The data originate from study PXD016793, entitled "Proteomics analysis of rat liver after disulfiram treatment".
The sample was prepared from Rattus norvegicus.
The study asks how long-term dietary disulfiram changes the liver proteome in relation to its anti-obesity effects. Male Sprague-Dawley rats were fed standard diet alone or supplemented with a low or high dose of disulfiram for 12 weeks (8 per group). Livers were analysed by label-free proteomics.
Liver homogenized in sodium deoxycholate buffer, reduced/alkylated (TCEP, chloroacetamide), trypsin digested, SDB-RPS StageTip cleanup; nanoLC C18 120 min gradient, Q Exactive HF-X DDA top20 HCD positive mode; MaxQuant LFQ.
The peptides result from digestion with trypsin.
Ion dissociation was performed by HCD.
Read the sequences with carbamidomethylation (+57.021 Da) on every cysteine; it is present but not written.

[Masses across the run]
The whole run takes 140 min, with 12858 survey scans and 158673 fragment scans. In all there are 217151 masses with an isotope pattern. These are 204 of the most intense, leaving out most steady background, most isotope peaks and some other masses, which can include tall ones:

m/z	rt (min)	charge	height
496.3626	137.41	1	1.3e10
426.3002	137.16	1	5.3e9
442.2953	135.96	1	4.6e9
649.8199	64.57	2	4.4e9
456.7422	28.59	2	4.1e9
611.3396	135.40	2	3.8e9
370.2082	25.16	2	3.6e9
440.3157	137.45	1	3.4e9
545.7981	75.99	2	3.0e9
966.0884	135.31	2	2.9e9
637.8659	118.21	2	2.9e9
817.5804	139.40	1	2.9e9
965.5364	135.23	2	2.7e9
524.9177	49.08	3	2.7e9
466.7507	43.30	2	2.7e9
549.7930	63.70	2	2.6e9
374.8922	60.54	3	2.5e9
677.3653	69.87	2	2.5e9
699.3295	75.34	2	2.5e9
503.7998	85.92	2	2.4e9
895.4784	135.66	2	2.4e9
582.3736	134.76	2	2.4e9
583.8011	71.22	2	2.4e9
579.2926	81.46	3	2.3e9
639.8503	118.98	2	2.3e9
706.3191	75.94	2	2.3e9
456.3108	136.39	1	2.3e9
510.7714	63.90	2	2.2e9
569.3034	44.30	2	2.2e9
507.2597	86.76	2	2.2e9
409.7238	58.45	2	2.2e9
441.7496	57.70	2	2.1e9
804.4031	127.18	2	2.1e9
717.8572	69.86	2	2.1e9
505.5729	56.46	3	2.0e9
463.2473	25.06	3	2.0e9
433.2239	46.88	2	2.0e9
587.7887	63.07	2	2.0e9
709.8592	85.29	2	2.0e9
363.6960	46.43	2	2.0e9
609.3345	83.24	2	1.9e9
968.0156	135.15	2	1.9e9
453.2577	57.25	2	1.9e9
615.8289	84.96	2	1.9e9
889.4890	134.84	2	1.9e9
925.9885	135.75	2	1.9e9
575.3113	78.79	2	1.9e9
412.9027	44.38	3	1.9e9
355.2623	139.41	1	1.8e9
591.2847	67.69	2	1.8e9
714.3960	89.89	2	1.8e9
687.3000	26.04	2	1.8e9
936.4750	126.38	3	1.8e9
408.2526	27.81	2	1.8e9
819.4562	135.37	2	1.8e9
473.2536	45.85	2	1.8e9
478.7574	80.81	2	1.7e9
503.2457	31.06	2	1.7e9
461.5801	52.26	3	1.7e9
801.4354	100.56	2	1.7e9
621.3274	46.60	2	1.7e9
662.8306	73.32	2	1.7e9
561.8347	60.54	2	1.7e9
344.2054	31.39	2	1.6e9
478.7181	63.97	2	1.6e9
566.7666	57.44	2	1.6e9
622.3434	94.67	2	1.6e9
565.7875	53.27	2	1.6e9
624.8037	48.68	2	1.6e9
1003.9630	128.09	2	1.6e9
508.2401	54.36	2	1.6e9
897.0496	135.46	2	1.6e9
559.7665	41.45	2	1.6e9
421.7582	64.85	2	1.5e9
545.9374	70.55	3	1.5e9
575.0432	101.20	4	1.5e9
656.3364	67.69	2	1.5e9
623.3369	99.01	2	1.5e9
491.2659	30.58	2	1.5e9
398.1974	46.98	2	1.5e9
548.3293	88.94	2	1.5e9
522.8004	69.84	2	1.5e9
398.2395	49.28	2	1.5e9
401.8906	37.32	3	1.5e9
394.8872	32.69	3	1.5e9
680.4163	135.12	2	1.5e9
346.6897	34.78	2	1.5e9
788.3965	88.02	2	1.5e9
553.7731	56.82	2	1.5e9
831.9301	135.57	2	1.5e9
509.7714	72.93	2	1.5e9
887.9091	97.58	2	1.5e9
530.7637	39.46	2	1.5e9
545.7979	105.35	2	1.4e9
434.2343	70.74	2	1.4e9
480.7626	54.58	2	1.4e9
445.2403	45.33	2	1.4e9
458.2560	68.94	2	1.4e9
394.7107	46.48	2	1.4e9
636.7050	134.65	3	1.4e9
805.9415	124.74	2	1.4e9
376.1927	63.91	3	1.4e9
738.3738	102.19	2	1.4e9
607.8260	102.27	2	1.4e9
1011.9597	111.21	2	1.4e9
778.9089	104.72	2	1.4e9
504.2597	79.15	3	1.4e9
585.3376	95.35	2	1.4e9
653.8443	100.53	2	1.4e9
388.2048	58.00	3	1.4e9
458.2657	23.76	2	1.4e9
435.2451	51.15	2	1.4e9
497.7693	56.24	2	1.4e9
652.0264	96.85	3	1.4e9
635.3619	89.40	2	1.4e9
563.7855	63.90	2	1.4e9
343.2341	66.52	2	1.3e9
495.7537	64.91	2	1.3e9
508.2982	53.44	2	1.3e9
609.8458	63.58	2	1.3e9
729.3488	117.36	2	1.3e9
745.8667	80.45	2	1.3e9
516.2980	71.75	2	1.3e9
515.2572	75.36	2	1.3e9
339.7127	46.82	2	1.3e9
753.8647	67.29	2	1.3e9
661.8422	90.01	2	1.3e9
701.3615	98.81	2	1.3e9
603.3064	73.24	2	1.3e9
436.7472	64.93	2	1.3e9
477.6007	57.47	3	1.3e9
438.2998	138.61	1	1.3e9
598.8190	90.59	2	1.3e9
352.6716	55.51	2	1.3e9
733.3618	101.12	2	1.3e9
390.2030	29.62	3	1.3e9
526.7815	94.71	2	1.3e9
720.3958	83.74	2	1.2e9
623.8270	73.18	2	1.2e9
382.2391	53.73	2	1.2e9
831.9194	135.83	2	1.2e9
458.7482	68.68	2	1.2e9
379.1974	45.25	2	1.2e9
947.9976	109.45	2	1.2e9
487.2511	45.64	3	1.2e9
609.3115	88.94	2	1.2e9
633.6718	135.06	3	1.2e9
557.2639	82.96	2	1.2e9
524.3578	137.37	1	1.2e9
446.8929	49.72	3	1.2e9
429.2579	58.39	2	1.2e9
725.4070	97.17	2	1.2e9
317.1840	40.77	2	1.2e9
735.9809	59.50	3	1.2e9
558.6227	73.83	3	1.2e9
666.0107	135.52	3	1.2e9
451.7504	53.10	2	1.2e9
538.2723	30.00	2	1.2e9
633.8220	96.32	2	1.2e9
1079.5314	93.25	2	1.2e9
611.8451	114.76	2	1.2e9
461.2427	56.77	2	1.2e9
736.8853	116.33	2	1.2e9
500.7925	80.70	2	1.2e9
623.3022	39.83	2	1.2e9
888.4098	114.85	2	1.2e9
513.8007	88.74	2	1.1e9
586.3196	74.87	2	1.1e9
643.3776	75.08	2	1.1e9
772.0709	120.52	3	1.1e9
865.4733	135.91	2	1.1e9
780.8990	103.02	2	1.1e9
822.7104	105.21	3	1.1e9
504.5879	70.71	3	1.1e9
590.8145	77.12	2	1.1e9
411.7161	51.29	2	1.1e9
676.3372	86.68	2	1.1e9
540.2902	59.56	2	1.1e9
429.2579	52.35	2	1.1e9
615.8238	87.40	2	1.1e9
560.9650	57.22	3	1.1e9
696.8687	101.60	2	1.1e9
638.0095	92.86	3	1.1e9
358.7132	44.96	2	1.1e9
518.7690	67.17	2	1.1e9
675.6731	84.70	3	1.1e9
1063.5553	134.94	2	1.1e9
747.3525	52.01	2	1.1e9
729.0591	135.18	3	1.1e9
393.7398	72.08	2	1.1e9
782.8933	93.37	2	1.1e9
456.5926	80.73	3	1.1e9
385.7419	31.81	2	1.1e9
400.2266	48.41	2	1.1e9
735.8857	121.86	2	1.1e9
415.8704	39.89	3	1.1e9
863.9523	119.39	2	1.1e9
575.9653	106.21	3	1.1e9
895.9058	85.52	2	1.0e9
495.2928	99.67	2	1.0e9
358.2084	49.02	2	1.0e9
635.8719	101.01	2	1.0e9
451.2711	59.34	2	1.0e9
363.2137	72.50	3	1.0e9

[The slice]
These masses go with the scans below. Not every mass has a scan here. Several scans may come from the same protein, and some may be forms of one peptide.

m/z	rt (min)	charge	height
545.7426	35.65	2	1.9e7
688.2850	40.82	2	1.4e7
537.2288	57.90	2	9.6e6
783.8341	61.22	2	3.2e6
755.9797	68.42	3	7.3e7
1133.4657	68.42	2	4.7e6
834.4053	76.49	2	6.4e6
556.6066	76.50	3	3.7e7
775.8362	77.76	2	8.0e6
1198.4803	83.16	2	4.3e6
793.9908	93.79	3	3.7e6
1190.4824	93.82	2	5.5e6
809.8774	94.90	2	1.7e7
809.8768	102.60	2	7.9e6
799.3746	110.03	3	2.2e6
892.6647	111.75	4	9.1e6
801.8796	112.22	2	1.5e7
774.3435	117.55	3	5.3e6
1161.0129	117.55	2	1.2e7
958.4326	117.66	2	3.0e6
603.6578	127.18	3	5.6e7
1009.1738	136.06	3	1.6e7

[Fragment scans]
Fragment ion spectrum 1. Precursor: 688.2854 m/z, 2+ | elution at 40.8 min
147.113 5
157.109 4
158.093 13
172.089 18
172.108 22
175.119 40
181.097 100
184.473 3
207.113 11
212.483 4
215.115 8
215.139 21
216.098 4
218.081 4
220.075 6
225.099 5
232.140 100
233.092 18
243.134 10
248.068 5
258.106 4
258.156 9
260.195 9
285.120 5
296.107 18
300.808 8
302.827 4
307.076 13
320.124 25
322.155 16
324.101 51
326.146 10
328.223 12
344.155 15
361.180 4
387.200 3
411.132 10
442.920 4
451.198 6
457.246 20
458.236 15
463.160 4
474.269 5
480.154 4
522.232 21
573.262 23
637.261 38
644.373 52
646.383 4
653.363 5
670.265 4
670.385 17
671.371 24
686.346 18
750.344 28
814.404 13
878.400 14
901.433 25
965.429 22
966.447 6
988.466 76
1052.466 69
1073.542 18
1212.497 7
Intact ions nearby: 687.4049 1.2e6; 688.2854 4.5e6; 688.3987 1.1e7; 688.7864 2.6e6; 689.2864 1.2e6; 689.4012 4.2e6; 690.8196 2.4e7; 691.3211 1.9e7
Sequences that fit:
* YCSSQIDAEM[+15.9949]R | 99%
Source protein: Vitamin D-binding protein (Gc, P04276)
Marked peaks: 175.119 [y1], 322.155 [y2], 451.198 [y3], 522.232 [y4], 637.261 [y5], 750.344 [y6], 878.400 [y7], 965.429 [y8], 1052.466 [y9], 1212.497 [y10], 324.101 [b2], 411.132 [b3], 157.109 [y1-H2O], 158.093 [y1-NH3], 258.156 [y2-CH4SO], 387.200 [y3-CH4SO], 458.236 [y4-CH4SO], 573.262 [y5-CH4SO], 686.346 [y6-CH4SO], 814.404 [y7-CH4SO], 901.433 [y8-CH4SO], 988.466 [y9-CH4SO], 480.154 [b4-H2O], 296.107 [a2], 463.160 [int CSSQ]

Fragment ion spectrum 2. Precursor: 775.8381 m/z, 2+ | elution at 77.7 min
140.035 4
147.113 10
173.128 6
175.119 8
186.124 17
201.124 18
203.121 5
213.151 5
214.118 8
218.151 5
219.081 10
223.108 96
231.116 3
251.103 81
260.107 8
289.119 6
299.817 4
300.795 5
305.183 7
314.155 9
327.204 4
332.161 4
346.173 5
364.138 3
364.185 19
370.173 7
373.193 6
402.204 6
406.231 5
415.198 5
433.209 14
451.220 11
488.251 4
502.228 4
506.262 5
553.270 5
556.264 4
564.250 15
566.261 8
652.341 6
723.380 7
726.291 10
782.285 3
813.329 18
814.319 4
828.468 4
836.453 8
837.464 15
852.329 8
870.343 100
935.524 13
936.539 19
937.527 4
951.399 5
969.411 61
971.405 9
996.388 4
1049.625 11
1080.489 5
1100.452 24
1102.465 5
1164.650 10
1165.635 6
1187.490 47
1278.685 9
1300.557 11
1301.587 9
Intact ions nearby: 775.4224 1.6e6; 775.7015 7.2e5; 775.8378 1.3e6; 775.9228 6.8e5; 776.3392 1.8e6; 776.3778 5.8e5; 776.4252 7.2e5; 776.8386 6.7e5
Sequences that fit:
* SYLSMVGSCCTSAK | 99%
Source protein: Vitamin D-binding protein (Gc, P04276)
Marked peaks: 147.113 [y1], 218.151 [y2], 305.183 [y3], 406.231 [y4], 566.261 [y5], 726.291 [y6], 813.329 [y7], 870.343 [y8], 969.411 [y9], 1100.452 [y10], 1187.490 [y11], 1300.557 [y12], 251.103 [b2], 364.185 [b3], 451.220 [b4], 201.124 [y2-NH3], 852.329 [y8-H2O], 951.399 [y9-H2O], 346.173 [b3-H2O], 433.209 [b4-H2O], 564.250 [b5-H2O], 223.108 [a2], 203.121 [int MV-CO], 219.081 [int SM], 231.116 [int MV], 314.155 [int LSM-H2O], 332.161 [int LSM]

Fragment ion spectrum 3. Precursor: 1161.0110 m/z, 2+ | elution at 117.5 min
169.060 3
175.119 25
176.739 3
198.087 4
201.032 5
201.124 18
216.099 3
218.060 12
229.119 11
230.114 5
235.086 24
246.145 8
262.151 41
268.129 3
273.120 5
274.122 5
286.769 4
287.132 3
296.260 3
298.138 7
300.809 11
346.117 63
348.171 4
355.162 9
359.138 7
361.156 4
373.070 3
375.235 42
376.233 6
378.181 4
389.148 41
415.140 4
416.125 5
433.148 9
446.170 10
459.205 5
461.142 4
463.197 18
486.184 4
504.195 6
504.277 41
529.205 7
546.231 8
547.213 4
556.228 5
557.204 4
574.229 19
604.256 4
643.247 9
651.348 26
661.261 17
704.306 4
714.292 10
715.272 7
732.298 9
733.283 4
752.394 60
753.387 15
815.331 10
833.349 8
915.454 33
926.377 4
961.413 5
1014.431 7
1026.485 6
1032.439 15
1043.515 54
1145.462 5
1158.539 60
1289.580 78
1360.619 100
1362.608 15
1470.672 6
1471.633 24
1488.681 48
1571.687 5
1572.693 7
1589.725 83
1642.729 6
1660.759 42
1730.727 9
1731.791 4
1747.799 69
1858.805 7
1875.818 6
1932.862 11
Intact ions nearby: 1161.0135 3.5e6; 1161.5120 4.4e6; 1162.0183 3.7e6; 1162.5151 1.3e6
Sequences that fit:
* DLCGQSATQAMDQYTFELSR | 99%
Source protein: Vitamin D-binding protein (Gc, P04276)
Marked peaks: 175.119 [y1], 262.151 [y2], 375.235 [y3], 504.277 [y4], 651.348 [y5], 752.394 [y6], 915.454 [y7], 1043.515 [y8], 1158.539 [y9], 1289.580 [y10], 1360.619 [y11], 1488.681 [y12], 1589.725 [y13], 1660.759 [y14], 1747.799 [y15], 1932.862 [y17], 229.119 [b2], 389.148 [b3], 446.170 [b4], 574.229 [b5], 661.261 [b6], 732.298 [b7], 833.349 [b8], 961.413 [b9], 1032.439 [b10], 1026.485 [y8-NH3], 1470.672 [y12-H2O], 1572.693 [y13-NH3], 557.204 [b5-NH3], 643.247 [b6-H2O], 714.292 [b7-H2O], 715.272 [b7-NH3], 815.331 [b8-H2O], 1014.431 [b10-H2O], 1145.462 [b11-H2O], 201.124 [a2], 361.156 [a3], 546.231 [a5], 704.306 [a7], 198.087 [int QS-H2O], 216.099 [int QS], 218.060 [int CG], 230.114 [int TQ], 273.120 [int GQS], 274.122 [int LC], 287.132 [int QSA], 346.117 [int CGQ], 433.148 [int CGQS], 459.205 [int LCGQ]

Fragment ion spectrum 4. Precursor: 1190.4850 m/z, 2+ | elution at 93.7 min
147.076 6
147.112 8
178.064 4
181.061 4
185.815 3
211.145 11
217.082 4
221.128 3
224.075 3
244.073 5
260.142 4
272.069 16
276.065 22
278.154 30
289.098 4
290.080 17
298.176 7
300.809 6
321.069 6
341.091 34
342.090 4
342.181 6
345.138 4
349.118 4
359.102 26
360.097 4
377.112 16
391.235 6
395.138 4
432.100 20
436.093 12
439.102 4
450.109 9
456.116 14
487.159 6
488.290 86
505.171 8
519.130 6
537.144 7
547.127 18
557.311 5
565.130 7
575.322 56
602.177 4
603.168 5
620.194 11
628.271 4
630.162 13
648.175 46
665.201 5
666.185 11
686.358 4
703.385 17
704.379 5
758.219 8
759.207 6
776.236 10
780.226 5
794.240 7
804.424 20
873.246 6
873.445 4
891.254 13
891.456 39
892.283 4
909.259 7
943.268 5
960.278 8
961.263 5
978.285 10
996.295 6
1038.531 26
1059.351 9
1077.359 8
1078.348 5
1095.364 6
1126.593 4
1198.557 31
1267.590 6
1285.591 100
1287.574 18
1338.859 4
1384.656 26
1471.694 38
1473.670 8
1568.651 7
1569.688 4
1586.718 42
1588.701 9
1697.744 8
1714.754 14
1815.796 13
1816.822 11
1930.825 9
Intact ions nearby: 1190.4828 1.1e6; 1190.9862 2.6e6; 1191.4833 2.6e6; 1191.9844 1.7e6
Sequences that fit:
* ECCDTQDSVSCFSTQSPLMK | 99%
Source protein: Vitamin D-binding protein (Gc, P04276)
Marked peaks: 147.112 [y1], 278.154 [y2], 391.235 [y3], 488.290 [y4], 575.322 [y5], 703.385 [y6], 804.424 [y7], 891.456 [y8], 1038.531 [y9], 1198.557 [y10], 1285.591 [y11], 1384.656 [y12], 1471.694 [y13], 1586.718 [y14], 1714.754 [y15], 1815.796 [y16], 1930.825 [y17], 290.080 [b2], 450.109 [b3], 565.130 [b4], 666.185 [b5], 794.240 [b6], 909.259 [b7], 996.295 [b8], 1095.364 [b9], 260.142 [y2-H2O], 557.311 [y5-H2O], 686.358 [y6-NH3], 873.445 [y8-H2O], 1267.590 [y11-H2O], 1569.688 [y14-NH3], 1697.744 [y15-NH3], 272.069 [b2-H2O], 432.100 [b3-H2O], 547.127 [b4-H2O], 648.175 [b5-H2O], 776.236 [b6-H2O], 891.254 [b7-H2O], 978.285 [b8-H2O], 1077.359 [b9-H2O], 1078.348 [b9-NH3], 537.144 [a4], 211.145 [int PL], 217.082 [int DT], 276.065 [int CD], 298.176 [int SPL], 321.069 [int CC], 342.181 [int PLM], 345.138 [int DTQ], 359.102 [int CDT-H2O], 377.112 [int CDT], 395.138 [int SCF], 436.093 [int CCD], 505.171 [int CDTQ]

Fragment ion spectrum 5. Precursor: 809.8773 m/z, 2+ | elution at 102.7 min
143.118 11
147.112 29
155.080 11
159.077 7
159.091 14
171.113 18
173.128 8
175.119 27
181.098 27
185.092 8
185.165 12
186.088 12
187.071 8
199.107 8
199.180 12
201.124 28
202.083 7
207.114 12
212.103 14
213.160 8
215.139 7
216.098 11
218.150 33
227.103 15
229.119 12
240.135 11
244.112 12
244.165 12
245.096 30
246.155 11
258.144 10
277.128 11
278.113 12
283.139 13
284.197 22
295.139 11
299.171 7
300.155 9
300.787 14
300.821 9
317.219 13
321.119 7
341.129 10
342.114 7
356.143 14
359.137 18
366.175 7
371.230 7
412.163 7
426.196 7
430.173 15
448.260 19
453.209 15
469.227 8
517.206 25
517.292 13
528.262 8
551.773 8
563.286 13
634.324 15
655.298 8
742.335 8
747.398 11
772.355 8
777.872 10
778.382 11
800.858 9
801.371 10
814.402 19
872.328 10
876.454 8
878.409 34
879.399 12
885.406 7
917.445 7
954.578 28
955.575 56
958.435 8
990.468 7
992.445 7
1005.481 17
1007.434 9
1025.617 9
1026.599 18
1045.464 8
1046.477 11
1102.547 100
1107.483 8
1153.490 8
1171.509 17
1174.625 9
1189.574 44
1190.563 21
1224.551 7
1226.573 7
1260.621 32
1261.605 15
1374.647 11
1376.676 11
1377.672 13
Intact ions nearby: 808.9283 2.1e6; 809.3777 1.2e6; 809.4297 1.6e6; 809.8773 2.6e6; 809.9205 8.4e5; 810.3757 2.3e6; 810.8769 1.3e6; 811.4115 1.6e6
Sequences that fit:
* M[+15.9949]PNASPEELADMVAK | 99%
Source protein: Vitamin D-binding protein (Gc, P04276)
Marked peaks: 147.112 [y1], 218.150 [y2], 317.219 [y3], 448.260 [y4], 563.286 [y5], 634.324 [y6], 747.398 [y7], 876.454 [y8], 1005.481 [y9], 1102.547 [y10], 551.773 [y10²⁺], 1189.574 [y11], 1260.621 [y12], 1374.647 [y13], 245.096 [b2], 359.137 [b3], 430.173 [b4], 517.206 [b5], 1171.509 [b11], 201.124 [y2-NH3], 181.098 [b2-CH4SO], 295.139 [b3-CH4SO], 341.129 [b3-H2O], 342.114 [b3-NH3], 366.175 [b4-CH4SO], 412.163 [b4-H2O], 453.209 [b5-CH4SO], 1153.490 [b11-H2O], 777.872 [p-CH4SO²⁺], 800.858 [p-H2O²⁺], 801.371 [p-NH3²⁺], 283.139 [int PNA], 300.155 [int LAD], 356.143 [int PEE], 469.227 [int PEEL], 655.298 [int PEELAD]

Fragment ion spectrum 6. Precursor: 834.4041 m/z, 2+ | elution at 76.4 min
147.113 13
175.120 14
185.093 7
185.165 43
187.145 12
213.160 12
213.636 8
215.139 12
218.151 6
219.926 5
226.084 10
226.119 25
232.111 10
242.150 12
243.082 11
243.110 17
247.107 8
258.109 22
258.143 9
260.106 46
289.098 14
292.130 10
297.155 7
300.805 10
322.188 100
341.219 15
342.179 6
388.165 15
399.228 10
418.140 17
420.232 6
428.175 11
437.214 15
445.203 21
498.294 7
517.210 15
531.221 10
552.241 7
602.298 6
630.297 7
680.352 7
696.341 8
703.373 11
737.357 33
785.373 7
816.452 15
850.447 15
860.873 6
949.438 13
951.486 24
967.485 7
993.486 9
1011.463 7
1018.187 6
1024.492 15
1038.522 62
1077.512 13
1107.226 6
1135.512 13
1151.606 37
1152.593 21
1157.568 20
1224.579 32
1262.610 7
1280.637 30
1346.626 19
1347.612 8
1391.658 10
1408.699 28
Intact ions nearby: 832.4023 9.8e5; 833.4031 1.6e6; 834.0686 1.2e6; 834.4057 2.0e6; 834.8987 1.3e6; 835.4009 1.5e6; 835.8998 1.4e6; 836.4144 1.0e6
Sequences that fit:
* VCQELSTLGKDDFR | 99%
Source protein: Vitamin D-binding protein (Gc, P04276)
Marked peaks: 175.120 [y1], 322.188 [y2], 437.214 [y3], 552.241 [y4], 737.357 [y6], 850.447 [y7], 951.486 [y8], 1038.522 [y9], 1151.606 [y10], 1280.637 [y11], 1408.699 [y12], 260.106 [b2], 388.165 [b3], 517.210 [b4], 630.297 [b5], 1346.626 [b12], 696.341 [y12-NH3²⁺], 232.111 [a2], 602.298 [a5], 187.145 [int TL-CO], 215.139 [int TL], 258.109 [int QE], 289.098 [int CQ], 418.140 [int CQE], 531.221 [int CQEL]

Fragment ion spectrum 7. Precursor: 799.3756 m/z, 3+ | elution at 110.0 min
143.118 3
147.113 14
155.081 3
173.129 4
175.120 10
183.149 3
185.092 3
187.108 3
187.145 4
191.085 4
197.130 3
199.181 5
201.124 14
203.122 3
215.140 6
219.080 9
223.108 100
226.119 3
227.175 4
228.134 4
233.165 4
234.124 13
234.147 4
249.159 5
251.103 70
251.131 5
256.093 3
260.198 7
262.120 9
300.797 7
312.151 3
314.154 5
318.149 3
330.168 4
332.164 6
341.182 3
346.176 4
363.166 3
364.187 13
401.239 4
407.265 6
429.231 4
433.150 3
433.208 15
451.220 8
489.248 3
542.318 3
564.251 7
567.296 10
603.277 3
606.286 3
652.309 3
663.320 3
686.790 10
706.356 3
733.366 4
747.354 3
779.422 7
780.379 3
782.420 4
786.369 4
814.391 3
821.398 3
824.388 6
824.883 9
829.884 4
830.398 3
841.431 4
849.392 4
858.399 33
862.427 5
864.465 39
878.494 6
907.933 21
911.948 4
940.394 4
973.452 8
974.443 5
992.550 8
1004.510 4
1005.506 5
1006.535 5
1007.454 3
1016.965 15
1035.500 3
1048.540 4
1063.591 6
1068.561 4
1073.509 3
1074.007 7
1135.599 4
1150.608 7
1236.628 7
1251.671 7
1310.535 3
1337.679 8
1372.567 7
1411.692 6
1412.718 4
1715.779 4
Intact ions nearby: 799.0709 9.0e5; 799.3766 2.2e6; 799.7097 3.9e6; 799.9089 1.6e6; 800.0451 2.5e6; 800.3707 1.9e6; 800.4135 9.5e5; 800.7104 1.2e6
Compared with scan 2, this peptide measures about 845.44 Da heavier. The peaks in common include scan 2's b2, b3, b4 and y1. Shifted by that mass: that scan's y2 to 1063.591 (y9 here), y4 to 1251.671 (y11 here), y5 to 1411.692 (y12 here), y8 to 1715.779 (y15 here).
Sequences that fit:
* SYLSMVGSCCTSAKPTVCFLK | 99%
Source protein: Vitamin D-binding protein (Gc, P04276)
Marked peaks: 147.113 [y1], 260.198 [y2], 407.265 [y3], 567.296 [y4], 864.465 [y7], 992.550 [y8], 1063.591 [y9], 1251.671 [y11], 1411.692 [y12], 706.356 [y12²⁺], 786.369 [y13²⁺], 829.884 [y14²⁺], 1715.779 [y15], 858.399 [y15²⁺], 907.933 [y16²⁺], 973.452 [y17²⁺], 1016.965 [y18²⁺], 1073.509 [y19²⁺], 251.103 [b2], 364.187 [b3], 451.220 [b4], 849.392 [y15-H2O²⁺], 346.176 [b3-H2O], 433.208 [b4-H2O], 564.251 [b5-H2O], 663.320 [b6-H2O], 223.108 [a2], 173.129 [int LS-CO], 191.085 [int SM-CO], 201.124 [int LS], 219.080 [int SM], 314.154 [int LSM-H2O], 318.149 [int SMV], 332.164 [int LSM], 1074.007 [y19²⁺+i]

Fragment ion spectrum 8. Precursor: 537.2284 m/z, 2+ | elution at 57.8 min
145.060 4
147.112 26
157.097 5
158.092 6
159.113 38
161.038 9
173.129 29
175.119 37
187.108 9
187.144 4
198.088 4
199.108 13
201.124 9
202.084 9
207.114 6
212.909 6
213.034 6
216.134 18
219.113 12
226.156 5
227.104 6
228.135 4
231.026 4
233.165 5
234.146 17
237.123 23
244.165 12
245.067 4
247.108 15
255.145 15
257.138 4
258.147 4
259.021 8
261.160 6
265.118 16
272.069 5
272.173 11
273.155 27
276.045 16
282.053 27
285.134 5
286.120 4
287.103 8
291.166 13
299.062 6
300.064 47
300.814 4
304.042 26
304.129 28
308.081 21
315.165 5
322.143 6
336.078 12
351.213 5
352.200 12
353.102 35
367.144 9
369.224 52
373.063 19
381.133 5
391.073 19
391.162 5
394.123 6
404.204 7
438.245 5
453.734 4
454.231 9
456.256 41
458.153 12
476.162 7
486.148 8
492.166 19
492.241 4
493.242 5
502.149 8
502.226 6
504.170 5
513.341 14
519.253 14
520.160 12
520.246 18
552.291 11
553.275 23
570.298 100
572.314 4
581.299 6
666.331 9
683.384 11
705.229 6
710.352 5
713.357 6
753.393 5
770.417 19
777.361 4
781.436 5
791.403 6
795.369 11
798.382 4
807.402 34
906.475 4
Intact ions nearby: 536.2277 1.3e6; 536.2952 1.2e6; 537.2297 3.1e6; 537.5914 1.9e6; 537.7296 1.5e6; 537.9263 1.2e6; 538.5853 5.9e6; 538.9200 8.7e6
Sequences that fit: no peptide assigned

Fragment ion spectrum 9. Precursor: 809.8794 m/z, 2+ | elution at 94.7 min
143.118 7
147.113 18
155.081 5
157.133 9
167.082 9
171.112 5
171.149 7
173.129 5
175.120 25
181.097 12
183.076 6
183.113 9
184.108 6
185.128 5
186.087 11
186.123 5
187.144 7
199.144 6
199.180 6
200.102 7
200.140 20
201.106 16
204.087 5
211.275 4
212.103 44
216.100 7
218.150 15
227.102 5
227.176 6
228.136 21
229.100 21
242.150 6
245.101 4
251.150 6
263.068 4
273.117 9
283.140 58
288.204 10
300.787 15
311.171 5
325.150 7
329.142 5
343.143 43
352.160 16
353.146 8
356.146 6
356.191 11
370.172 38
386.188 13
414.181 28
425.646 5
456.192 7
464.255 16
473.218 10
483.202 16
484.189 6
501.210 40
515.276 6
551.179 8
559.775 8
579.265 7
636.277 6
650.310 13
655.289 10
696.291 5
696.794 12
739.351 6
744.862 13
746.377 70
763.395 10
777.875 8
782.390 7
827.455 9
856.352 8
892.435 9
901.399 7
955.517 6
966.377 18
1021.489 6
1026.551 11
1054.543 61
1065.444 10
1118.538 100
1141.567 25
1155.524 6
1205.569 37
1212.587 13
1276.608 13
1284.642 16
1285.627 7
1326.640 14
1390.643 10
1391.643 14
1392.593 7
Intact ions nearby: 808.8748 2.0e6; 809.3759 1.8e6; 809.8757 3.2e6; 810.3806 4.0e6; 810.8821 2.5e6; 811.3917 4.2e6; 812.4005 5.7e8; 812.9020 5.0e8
Sequences that fit:
* MPNASPEELADM[+15.9949]VAK | 99%
Source protein: Vitamin D-binding protein (Gc, P04276)
Marked peaks: 147.113 [y1], 218.150 [y2], 464.255 [y4], 650.310 [y6], 763.395 [y7], 892.435 [y8], 1021.489 [y9], 1118.538 [y10], 559.775 [y10²⁺], 1205.569 [y11], 1276.608 [y12], 1390.643 [y13], 229.100 [b2], 343.143 [b3], 414.181 [b4], 501.210 [b5], 856.352 [b8], 200.140 [y2-H2O], 746.377 [y7-NH3], 1054.543 [y10-CH4SO], 1141.567 [y11-CH4SO], 483.202 [b5-H2O], 484.189 [b5-NH3], 201.106 [a2], 386.188 [a4], 473.218 [a5], 777.875 [p-CH4SO²⁺], 273.117 [int NAS], 283.140 [int PNA], 356.146 [int PEE], 370.172 [int PNAS], 655.289 [int PEELAD], 1391.643 [y13+i]

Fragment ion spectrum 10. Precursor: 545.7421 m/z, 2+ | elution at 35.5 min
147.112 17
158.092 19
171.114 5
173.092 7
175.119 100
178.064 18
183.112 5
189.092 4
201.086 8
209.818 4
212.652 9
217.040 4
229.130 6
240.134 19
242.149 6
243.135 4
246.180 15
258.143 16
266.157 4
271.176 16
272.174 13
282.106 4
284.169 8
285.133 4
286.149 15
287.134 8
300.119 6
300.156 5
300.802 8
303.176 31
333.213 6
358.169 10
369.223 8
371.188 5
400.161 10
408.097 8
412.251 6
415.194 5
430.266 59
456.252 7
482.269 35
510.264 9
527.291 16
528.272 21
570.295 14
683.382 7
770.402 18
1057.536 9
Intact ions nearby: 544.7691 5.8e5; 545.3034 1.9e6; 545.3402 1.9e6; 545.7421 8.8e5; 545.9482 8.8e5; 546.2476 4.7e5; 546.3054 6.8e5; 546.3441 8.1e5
Sequences that fit:
* CCSINSPPR | 99%
Source protein: Vitamin D-binding protein (Gc, P04276)
Marked peaks: 175.119 [y1], 272.174 [y2], 369.223 [y3], 456.252 [y4], 570.295 [y5], 683.382 [y6], 770.402 [y7], 408.097 [b3], 158.092 [y1-NH3]

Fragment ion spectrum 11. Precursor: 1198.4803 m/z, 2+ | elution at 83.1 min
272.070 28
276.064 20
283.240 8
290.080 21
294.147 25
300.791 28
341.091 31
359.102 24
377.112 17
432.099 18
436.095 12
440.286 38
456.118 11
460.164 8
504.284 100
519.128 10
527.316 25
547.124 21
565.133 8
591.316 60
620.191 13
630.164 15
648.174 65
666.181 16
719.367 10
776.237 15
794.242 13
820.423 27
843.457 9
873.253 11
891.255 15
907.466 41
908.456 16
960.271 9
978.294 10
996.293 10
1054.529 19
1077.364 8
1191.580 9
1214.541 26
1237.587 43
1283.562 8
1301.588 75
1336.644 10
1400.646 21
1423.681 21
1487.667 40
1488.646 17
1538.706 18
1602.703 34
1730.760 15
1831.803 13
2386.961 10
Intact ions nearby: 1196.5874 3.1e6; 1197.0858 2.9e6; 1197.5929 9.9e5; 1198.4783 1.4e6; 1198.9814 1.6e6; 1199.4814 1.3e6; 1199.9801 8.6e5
Relative to scan 4, this peptide measures about 15.99 Da heavier. Shared peaks include scan 4's b2, b4, b5, b6 and b8. Shifted by that mass: that scan's y2 to 294.147, y4 to 504.284, y5 to 591.316, y6 to 719.367, y7 to 820.423.
Sequences that fit:
* ECCDTQDSVSCFSTQSPLM[+15.9949]K | 99%
Source protein: Vitamin D-binding protein (Gc, P04276)
Marked peaks: 294.147 [y2], 504.284 [y4], 591.316 [y5], 719.367 [y6], 820.423 [y7], 907.466 [y8], 1054.529 [y9], 1214.541 [y10], 1301.588 [y11], 1400.646 [y12], 1487.667 [y13], 1602.703 [y14], 1730.760 [y15], 1831.803 [y16], 290.080 [b2], 565.133 [b4], 666.181 [b5], 794.242 [b6], 996.293 [b8], 440.286 [y4-CH4SO], 527.316 [y5-CH4SO], 843.457 [y8-CH4SO], 1237.587 [y11-CH4SO], 1283.562 [y11-H2O], 1336.644 [y12-CH4SO], 1423.681 [y13-CH4SO], 1538.706 [y14-CH4SO], 272.070 [b2-H2O], 432.099 [b3-H2O], 547.124 [b4-H2O], 648.174 [b5-H2O], 776.237 [b6-H2O], 891.255 [b7-H2O], 978.294 [b8-H2O], 1077.364 [b9-H2O], 276.064 [int CD], 359.102 [int CDT-H2O], 377.112 [int CDT], 436.095 [int CCD], 460.164 [int DTQD]

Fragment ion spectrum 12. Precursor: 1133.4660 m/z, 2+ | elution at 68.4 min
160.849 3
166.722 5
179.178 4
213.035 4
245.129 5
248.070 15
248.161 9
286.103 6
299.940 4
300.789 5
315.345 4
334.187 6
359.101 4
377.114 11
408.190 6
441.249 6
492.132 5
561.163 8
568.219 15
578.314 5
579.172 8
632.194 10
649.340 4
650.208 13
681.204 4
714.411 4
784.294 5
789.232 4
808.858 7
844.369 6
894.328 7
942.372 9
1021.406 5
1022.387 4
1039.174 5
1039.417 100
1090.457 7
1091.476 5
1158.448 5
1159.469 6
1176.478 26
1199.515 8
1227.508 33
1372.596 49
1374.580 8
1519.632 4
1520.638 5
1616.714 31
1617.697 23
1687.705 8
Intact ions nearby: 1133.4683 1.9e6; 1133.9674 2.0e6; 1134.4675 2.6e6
Sequences that fit:
* SCESDAPFPVHPGTSECCTK | 99%
Source protein: Vitamin D-binding protein (Gc, P04276)
Marked peaks: 248.161 [y2], 408.190 [y3], 568.219 [y4], 784.294 [y6], 942.372 [y8], 1039.417 [y9], 1176.478 [y10], 1372.596 [y12], 1616.714 [y14], 808.858 [y14²⁺], 844.369 [y15²⁺], 248.070 [b2], 377.114 [b3], 579.172 [b5], 650.208 [b6], 894.328 [b8], 1090.457 [b10], 1227.508 [b11], 1021.406 [y9-H2O], 1022.387 [y9-NH3], 1158.448 [y10-H2O], 359.101 [b3-H2O], 561.163 [b5-H2O], 632.194 [b6-H2O], 1199.515 [a11], 245.129 [int PF], 334.187 [int PVH], 441.249 [int PFPV]

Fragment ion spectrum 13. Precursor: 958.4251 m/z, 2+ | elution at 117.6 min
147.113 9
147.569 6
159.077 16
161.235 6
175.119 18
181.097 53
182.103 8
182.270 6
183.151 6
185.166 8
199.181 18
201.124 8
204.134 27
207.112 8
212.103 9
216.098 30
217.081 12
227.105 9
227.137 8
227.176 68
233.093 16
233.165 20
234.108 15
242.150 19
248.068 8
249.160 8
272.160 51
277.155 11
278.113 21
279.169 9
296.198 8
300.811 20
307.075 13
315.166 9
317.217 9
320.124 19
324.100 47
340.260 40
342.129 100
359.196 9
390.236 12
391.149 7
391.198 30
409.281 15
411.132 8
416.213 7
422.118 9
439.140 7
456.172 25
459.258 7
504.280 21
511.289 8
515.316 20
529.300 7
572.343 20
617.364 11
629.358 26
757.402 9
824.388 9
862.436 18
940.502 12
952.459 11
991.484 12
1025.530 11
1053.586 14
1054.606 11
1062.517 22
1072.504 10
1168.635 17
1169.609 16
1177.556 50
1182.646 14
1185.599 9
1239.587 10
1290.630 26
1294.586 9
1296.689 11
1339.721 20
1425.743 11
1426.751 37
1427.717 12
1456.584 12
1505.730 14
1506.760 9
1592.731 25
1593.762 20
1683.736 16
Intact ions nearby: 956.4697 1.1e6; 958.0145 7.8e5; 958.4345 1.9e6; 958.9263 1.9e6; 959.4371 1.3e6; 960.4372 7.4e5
Relative to scan 1, the neutral mass is about 540.28 Da heavier. Recurring here: that scan's b2 and b3. Shifted by that mass: scan 1's y2 to 862.436 (y7 here), y3 to 991.484 (y8 here), y4 to 1062.517 (y9 here), y5 to 1177.556 (y10 here), y6 to 1290.630 (y11 here).
Sequences that fit:
* YCSSQIDAEMRDILQS | 90%
Source protein: Vitamin D-binding protein (Gc, P04276)
Marked peaks: 234.108 [y2], 862.436 [y7], 991.484 [y8], 1062.517 [y9], 1177.556 [y10], 1290.630 [y11], 1505.730 [y13], 1592.731 [y14], 324.100 [b2], 411.132 [b3], 1456.584 [b12], 216.098 [y2-H2O], 217.081 [y2-NH3]

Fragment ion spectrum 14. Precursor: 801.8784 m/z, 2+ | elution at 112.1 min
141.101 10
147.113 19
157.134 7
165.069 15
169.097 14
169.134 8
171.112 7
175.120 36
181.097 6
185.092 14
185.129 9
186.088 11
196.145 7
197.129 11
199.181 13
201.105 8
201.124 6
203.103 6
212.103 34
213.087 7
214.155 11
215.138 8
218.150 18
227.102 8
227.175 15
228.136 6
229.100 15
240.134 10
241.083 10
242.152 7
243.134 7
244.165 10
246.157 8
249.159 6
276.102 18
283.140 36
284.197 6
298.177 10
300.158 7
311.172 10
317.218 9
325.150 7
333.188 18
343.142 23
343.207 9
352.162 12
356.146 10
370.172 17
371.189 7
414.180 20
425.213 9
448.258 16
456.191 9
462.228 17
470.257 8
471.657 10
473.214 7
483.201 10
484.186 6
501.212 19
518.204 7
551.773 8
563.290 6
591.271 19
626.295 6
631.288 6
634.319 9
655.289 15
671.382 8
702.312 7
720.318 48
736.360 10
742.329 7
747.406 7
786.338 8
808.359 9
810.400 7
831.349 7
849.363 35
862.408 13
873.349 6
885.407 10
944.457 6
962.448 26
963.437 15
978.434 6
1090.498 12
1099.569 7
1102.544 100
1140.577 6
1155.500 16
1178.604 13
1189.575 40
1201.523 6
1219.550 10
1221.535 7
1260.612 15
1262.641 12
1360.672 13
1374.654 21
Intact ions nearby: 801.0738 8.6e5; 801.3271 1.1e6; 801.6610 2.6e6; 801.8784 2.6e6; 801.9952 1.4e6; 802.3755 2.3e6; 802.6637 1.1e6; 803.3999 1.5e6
Relative to scan 5, the neutral mass is about 16.00 Da lighter. The peaks in common include that scan's y5, y6, y7, y10, y10²⁺, y11, y12 and y13. Shifted by that mass: scan 5's b2 to 229.100, b3 to 343.142, b4 to 414.180, b5 to 501.212, b11 to 1155.500.
Sequences that fit:
* MPNASPEELADMVAK | 99%
Source protein: Vitamin D-binding protein (Gc, P04276)
Marked peaks: 147.113 [y1], 218.150 [y2], 317.218 [y3], 448.258 [y4], 563.290 [y5], 634.319 [y6], 747.406 [y7], 1102.544 [y10], 551.773 [y10²⁺], 1189.575 [y11], 1260.612 [y12], 1374.654 [y13], 736.360 [y14²⁺], 229.100 [b2], 343.142 [b3], 414.180 [b4], 501.212 [b5], 1155.500 [b11], 201.124 [y2-NH3], 483.201 [b5-H2O], 484.186 [b5-NH3], 201.105 [a2], 473.214 [a5], 283.140 [int PNA], 300.158 [int LAD], 356.146 [int PEE], 370.172 [int PNAS], 655.289 [int PEELAD]

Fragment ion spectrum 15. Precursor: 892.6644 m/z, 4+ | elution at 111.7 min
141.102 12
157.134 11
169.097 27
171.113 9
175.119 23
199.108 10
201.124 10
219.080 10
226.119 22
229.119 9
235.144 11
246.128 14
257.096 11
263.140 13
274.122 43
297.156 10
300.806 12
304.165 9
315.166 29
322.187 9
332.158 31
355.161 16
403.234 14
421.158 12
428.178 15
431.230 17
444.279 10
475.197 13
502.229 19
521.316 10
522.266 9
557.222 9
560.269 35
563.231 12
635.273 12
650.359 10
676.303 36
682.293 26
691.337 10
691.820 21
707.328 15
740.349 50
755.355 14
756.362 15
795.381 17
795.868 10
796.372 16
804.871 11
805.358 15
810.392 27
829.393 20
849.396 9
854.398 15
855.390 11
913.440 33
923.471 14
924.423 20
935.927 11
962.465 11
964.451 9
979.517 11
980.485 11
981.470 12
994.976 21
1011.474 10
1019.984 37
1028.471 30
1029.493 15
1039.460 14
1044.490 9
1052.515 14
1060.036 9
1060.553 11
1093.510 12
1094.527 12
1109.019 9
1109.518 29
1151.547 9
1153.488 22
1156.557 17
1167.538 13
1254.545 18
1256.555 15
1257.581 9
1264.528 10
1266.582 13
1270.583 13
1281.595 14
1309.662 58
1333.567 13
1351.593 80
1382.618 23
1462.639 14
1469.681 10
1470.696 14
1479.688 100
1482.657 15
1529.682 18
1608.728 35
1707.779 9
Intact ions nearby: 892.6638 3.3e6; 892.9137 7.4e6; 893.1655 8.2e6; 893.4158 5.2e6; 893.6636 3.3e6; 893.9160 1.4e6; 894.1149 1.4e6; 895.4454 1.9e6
Sequences that fit:
* LCM[+15.9949]AALSHQPQEFPAYVEPTNDEICEAFRK | 99%
Source protein: Vitamin D-binding protein (Gc, P04276)
Marked peaks: 521.316 [y4], 650.359 [y5], 810.392 [y6], 923.471 [y7], 1052.515 [y8], 1167.538 [y9], 1281.595 [y10], 1479.688 [y12], 740.349 [y12²⁺], 1608.728 [y13], 804.871 [y13²⁺], 1707.779 [y14], 854.398 [y14²⁺], 935.927 [y15²⁺], 1019.984 [y17²⁺], 1270.583 [y21²⁺], 274.122 [b2], 421.158 [b3], 563.231 [b5], 676.303 [b6], 1028.471 [b9], 1382.618 [b12], 691.820 [b12²⁺], 1529.682 [b13], 849.396 [b15²⁺], 1093.510 [b19²⁺], 1462.639 [y12-NH3], 795.868 [y13-H2O²⁺], 962.465 [y16-H2O²⁺], 1011.474 [y17-NH3²⁺], 805.358 [b14-NH3²⁺], 246.128 [a2], 332.158 [int PAY], 355.161 [int PQE], 428.178 [int PTND], 431.230 [int PAYV], 502.229 [int PQEF], 557.222 [int PTNDE], 560.269 [int PAYVE], 796.372 [y13-H2O²⁺+i]

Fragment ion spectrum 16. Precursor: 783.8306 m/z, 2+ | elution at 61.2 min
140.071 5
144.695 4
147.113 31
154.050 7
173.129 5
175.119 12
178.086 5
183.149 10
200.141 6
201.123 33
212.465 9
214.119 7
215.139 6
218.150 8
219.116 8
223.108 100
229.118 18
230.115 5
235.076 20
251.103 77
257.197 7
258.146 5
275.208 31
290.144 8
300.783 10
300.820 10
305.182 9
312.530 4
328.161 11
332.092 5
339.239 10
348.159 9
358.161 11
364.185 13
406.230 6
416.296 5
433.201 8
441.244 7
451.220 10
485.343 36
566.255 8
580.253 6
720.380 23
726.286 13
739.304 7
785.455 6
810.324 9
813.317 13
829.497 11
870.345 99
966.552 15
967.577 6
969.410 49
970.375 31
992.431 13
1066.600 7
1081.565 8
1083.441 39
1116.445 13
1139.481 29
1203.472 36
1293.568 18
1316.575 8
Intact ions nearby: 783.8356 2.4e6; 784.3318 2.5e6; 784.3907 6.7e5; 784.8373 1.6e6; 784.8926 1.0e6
Relative to scan 2, the neutral mass is about 15.98 Da heavier. Recurring here: that scan's y2, y3, y4, y5, y6, y7, y8 and y9. Shifted by that mass: scan 2's y10 to 1116.445, y11 to 1203.472.
Sequences that fit:
* SYLSM[+15.9949]VGSCCTSAK | 99%
Source protein: Vitamin D-binding protein (Gc, P04276)
Marked peaks: 147.113 [y1], 218.150 [y2], 305.182 [y3], 406.230 [y4], 566.255 [y5], 726.286 [y6], 813.317 [y7], 870.345 [y8], 969.410 [y9], 1116.445 [y10], 1203.472 [y11], 1316.575 [y12], 251.103 [b2], 364.185 [b3], 451.220 [b4], 200.141 [y2-H2O], 201.123 [y2-NH3], 1139.481 [y11-CH4SO], 433.201 [b4-H2O], 580.253 [b5-H2O], 223.108 [a2], 235.076 [int SM[+15.9949]], 348.159 [int LSM[+15.9949]]

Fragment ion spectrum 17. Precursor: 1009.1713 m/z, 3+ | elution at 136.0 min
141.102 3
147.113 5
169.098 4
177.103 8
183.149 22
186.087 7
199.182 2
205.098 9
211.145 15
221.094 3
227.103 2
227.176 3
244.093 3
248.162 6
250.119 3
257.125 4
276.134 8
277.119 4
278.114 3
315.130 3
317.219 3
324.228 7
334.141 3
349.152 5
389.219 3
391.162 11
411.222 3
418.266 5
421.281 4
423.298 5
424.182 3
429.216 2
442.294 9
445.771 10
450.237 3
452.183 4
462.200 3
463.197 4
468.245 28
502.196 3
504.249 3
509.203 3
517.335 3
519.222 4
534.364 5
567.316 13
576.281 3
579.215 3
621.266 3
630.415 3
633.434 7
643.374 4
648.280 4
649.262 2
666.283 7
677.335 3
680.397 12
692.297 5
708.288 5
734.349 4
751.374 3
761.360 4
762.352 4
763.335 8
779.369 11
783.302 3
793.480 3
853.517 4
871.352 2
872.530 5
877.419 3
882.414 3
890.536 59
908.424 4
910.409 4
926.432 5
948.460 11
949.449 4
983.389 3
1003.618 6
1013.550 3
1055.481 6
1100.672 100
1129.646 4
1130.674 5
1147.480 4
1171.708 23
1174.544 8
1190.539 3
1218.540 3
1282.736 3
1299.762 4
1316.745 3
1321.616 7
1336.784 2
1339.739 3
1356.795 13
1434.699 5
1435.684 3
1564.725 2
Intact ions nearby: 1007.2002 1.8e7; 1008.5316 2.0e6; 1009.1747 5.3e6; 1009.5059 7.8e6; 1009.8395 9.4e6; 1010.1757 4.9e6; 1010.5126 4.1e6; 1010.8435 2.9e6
Sequences that fit:
* GFADQFLFEYSSNYGQAPLPLLVGYTK | 99%
Source protein: Vitamin D-binding protein (Gc, P04276)
Marked peaks: 147.113 [y1], 248.162 [y2], 411.222 [y3], 468.245 [y4], 567.316 [y5], 680.397 [y6], 793.480 [y7], 890.536 [y8], 445.771 [y8²⁺], 1003.618 [y9], 1100.672 [y10], 1171.708 [y11], 1299.762 [y12], 1356.795 [y13], 205.098 [b2], 276.134 [b3], 391.162 [b4], 519.222 [b5], 666.283 [b6], 779.369 [b7], 926.432 [b8], 1055.481 [b9], 1218.540 [b10], 450.237 [y4-H2O], 872.530 [y8-H2O], 1282.736 [y12-NH3], 502.196 [b5-NH3], 648.280 [b6-H2O], 649.262 [b6-NH3], 761.360 [b7-H2O], 762.352 [b7-NH3], 908.424 [b8-H2O], 177.103 [a2], 751.374 [a7], 141.102 [int AP-CO], 169.098 [int AP], 183.149 [int PL-CO], 186.087 [int GQ], 199.182 [int LL-CO], 211.145 [int PL], 221.094 [int YG], 227.176 [int LL], 244.093 [int DQ], 250.119 [int NY-CO], 257.125 [int GQA], 277.119 [int FE], 278.114 [int NY], 315.130 [int ADQ], 324.228 [int LPL], 334.141 [int FAD], 349.152 [int YGQ], 389.219 [int QFL], 421.281 [int PLPL], 423.298 [int PLLV], 462.200 [int FADQ], 463.197 [int NYGQ], 504.249 [int DQFL], 534.364 [int PLPLL], 633.434 [int PLPLLV]
Apparently also in the isolation window: QFAPIHAEAPEFIEMSVEQEILVTGIK [z=3] - 317.219 [y3], 418.266 [y4], 517.335 [y5], 630.415 [y6], 1129.646 [y10]

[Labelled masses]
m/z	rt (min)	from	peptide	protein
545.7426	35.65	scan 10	CCSINSPPR	Gc
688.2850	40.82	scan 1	YCSSQIDAEM[+15.9949]R	Gc
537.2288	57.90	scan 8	no label	-
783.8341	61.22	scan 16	SYLSM[+15.9949]VGSCCTSAK	Gc
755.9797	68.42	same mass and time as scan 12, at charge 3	SCESDAPFPVHPGTSECCTK	Gc
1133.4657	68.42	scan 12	SCESDAPFPVHPGTSECCTK	Gc
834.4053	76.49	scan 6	VCQELSTLGKDDFR	Gc
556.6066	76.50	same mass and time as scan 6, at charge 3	VCQELSTLGKDDFR	Gc
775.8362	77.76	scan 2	SYLSMVGSCCTSAK	Gc
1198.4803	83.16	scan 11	ECCDTQDSVSCFSTQSPLM[+15.9949]K	Gc
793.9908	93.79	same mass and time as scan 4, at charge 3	ECCDTQDSVSCFSTQSPLMK	Gc
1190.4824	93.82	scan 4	ECCDTQDSVSCFSTQSPLMK	Gc
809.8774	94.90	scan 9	MPNASPEELADM[+15.9949]VAK	Gc
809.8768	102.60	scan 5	M[+15.9949]PNASPEELADMVAK	Gc
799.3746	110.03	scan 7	SYLSMVGSCCTSAKPTVCFLK	Gc
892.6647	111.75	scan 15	LCM[+15.9949]AALSHQPQEFPAYVEPTNDEICEAFRK	Gc
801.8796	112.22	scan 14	MPNASPEELADMVAK	Gc
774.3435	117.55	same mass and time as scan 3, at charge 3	DLCGQSATQAMDQYTFELSR	Gc
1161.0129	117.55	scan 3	DLCGQSATQAMDQYTFELSR	Gc
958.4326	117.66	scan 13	YCSSQIDAEMRDILQS	Gc
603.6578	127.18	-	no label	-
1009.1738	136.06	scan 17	GFADQFLFEYSSNYGQAPLPLLVGYTK	Gc

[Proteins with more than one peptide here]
- Scans 1, 2, 3, 4, 5, 6, 7, 9, 10, 11, 12, 13, 14, 15, 16 and 17: 12 peptides of Vitamin D-binding protein (Gc, P04276). These scans cover residues 28-41, 95-114, 121-150, 154-201, 333-352, 374-393, 430-444 and 452-476 of its 476 residues.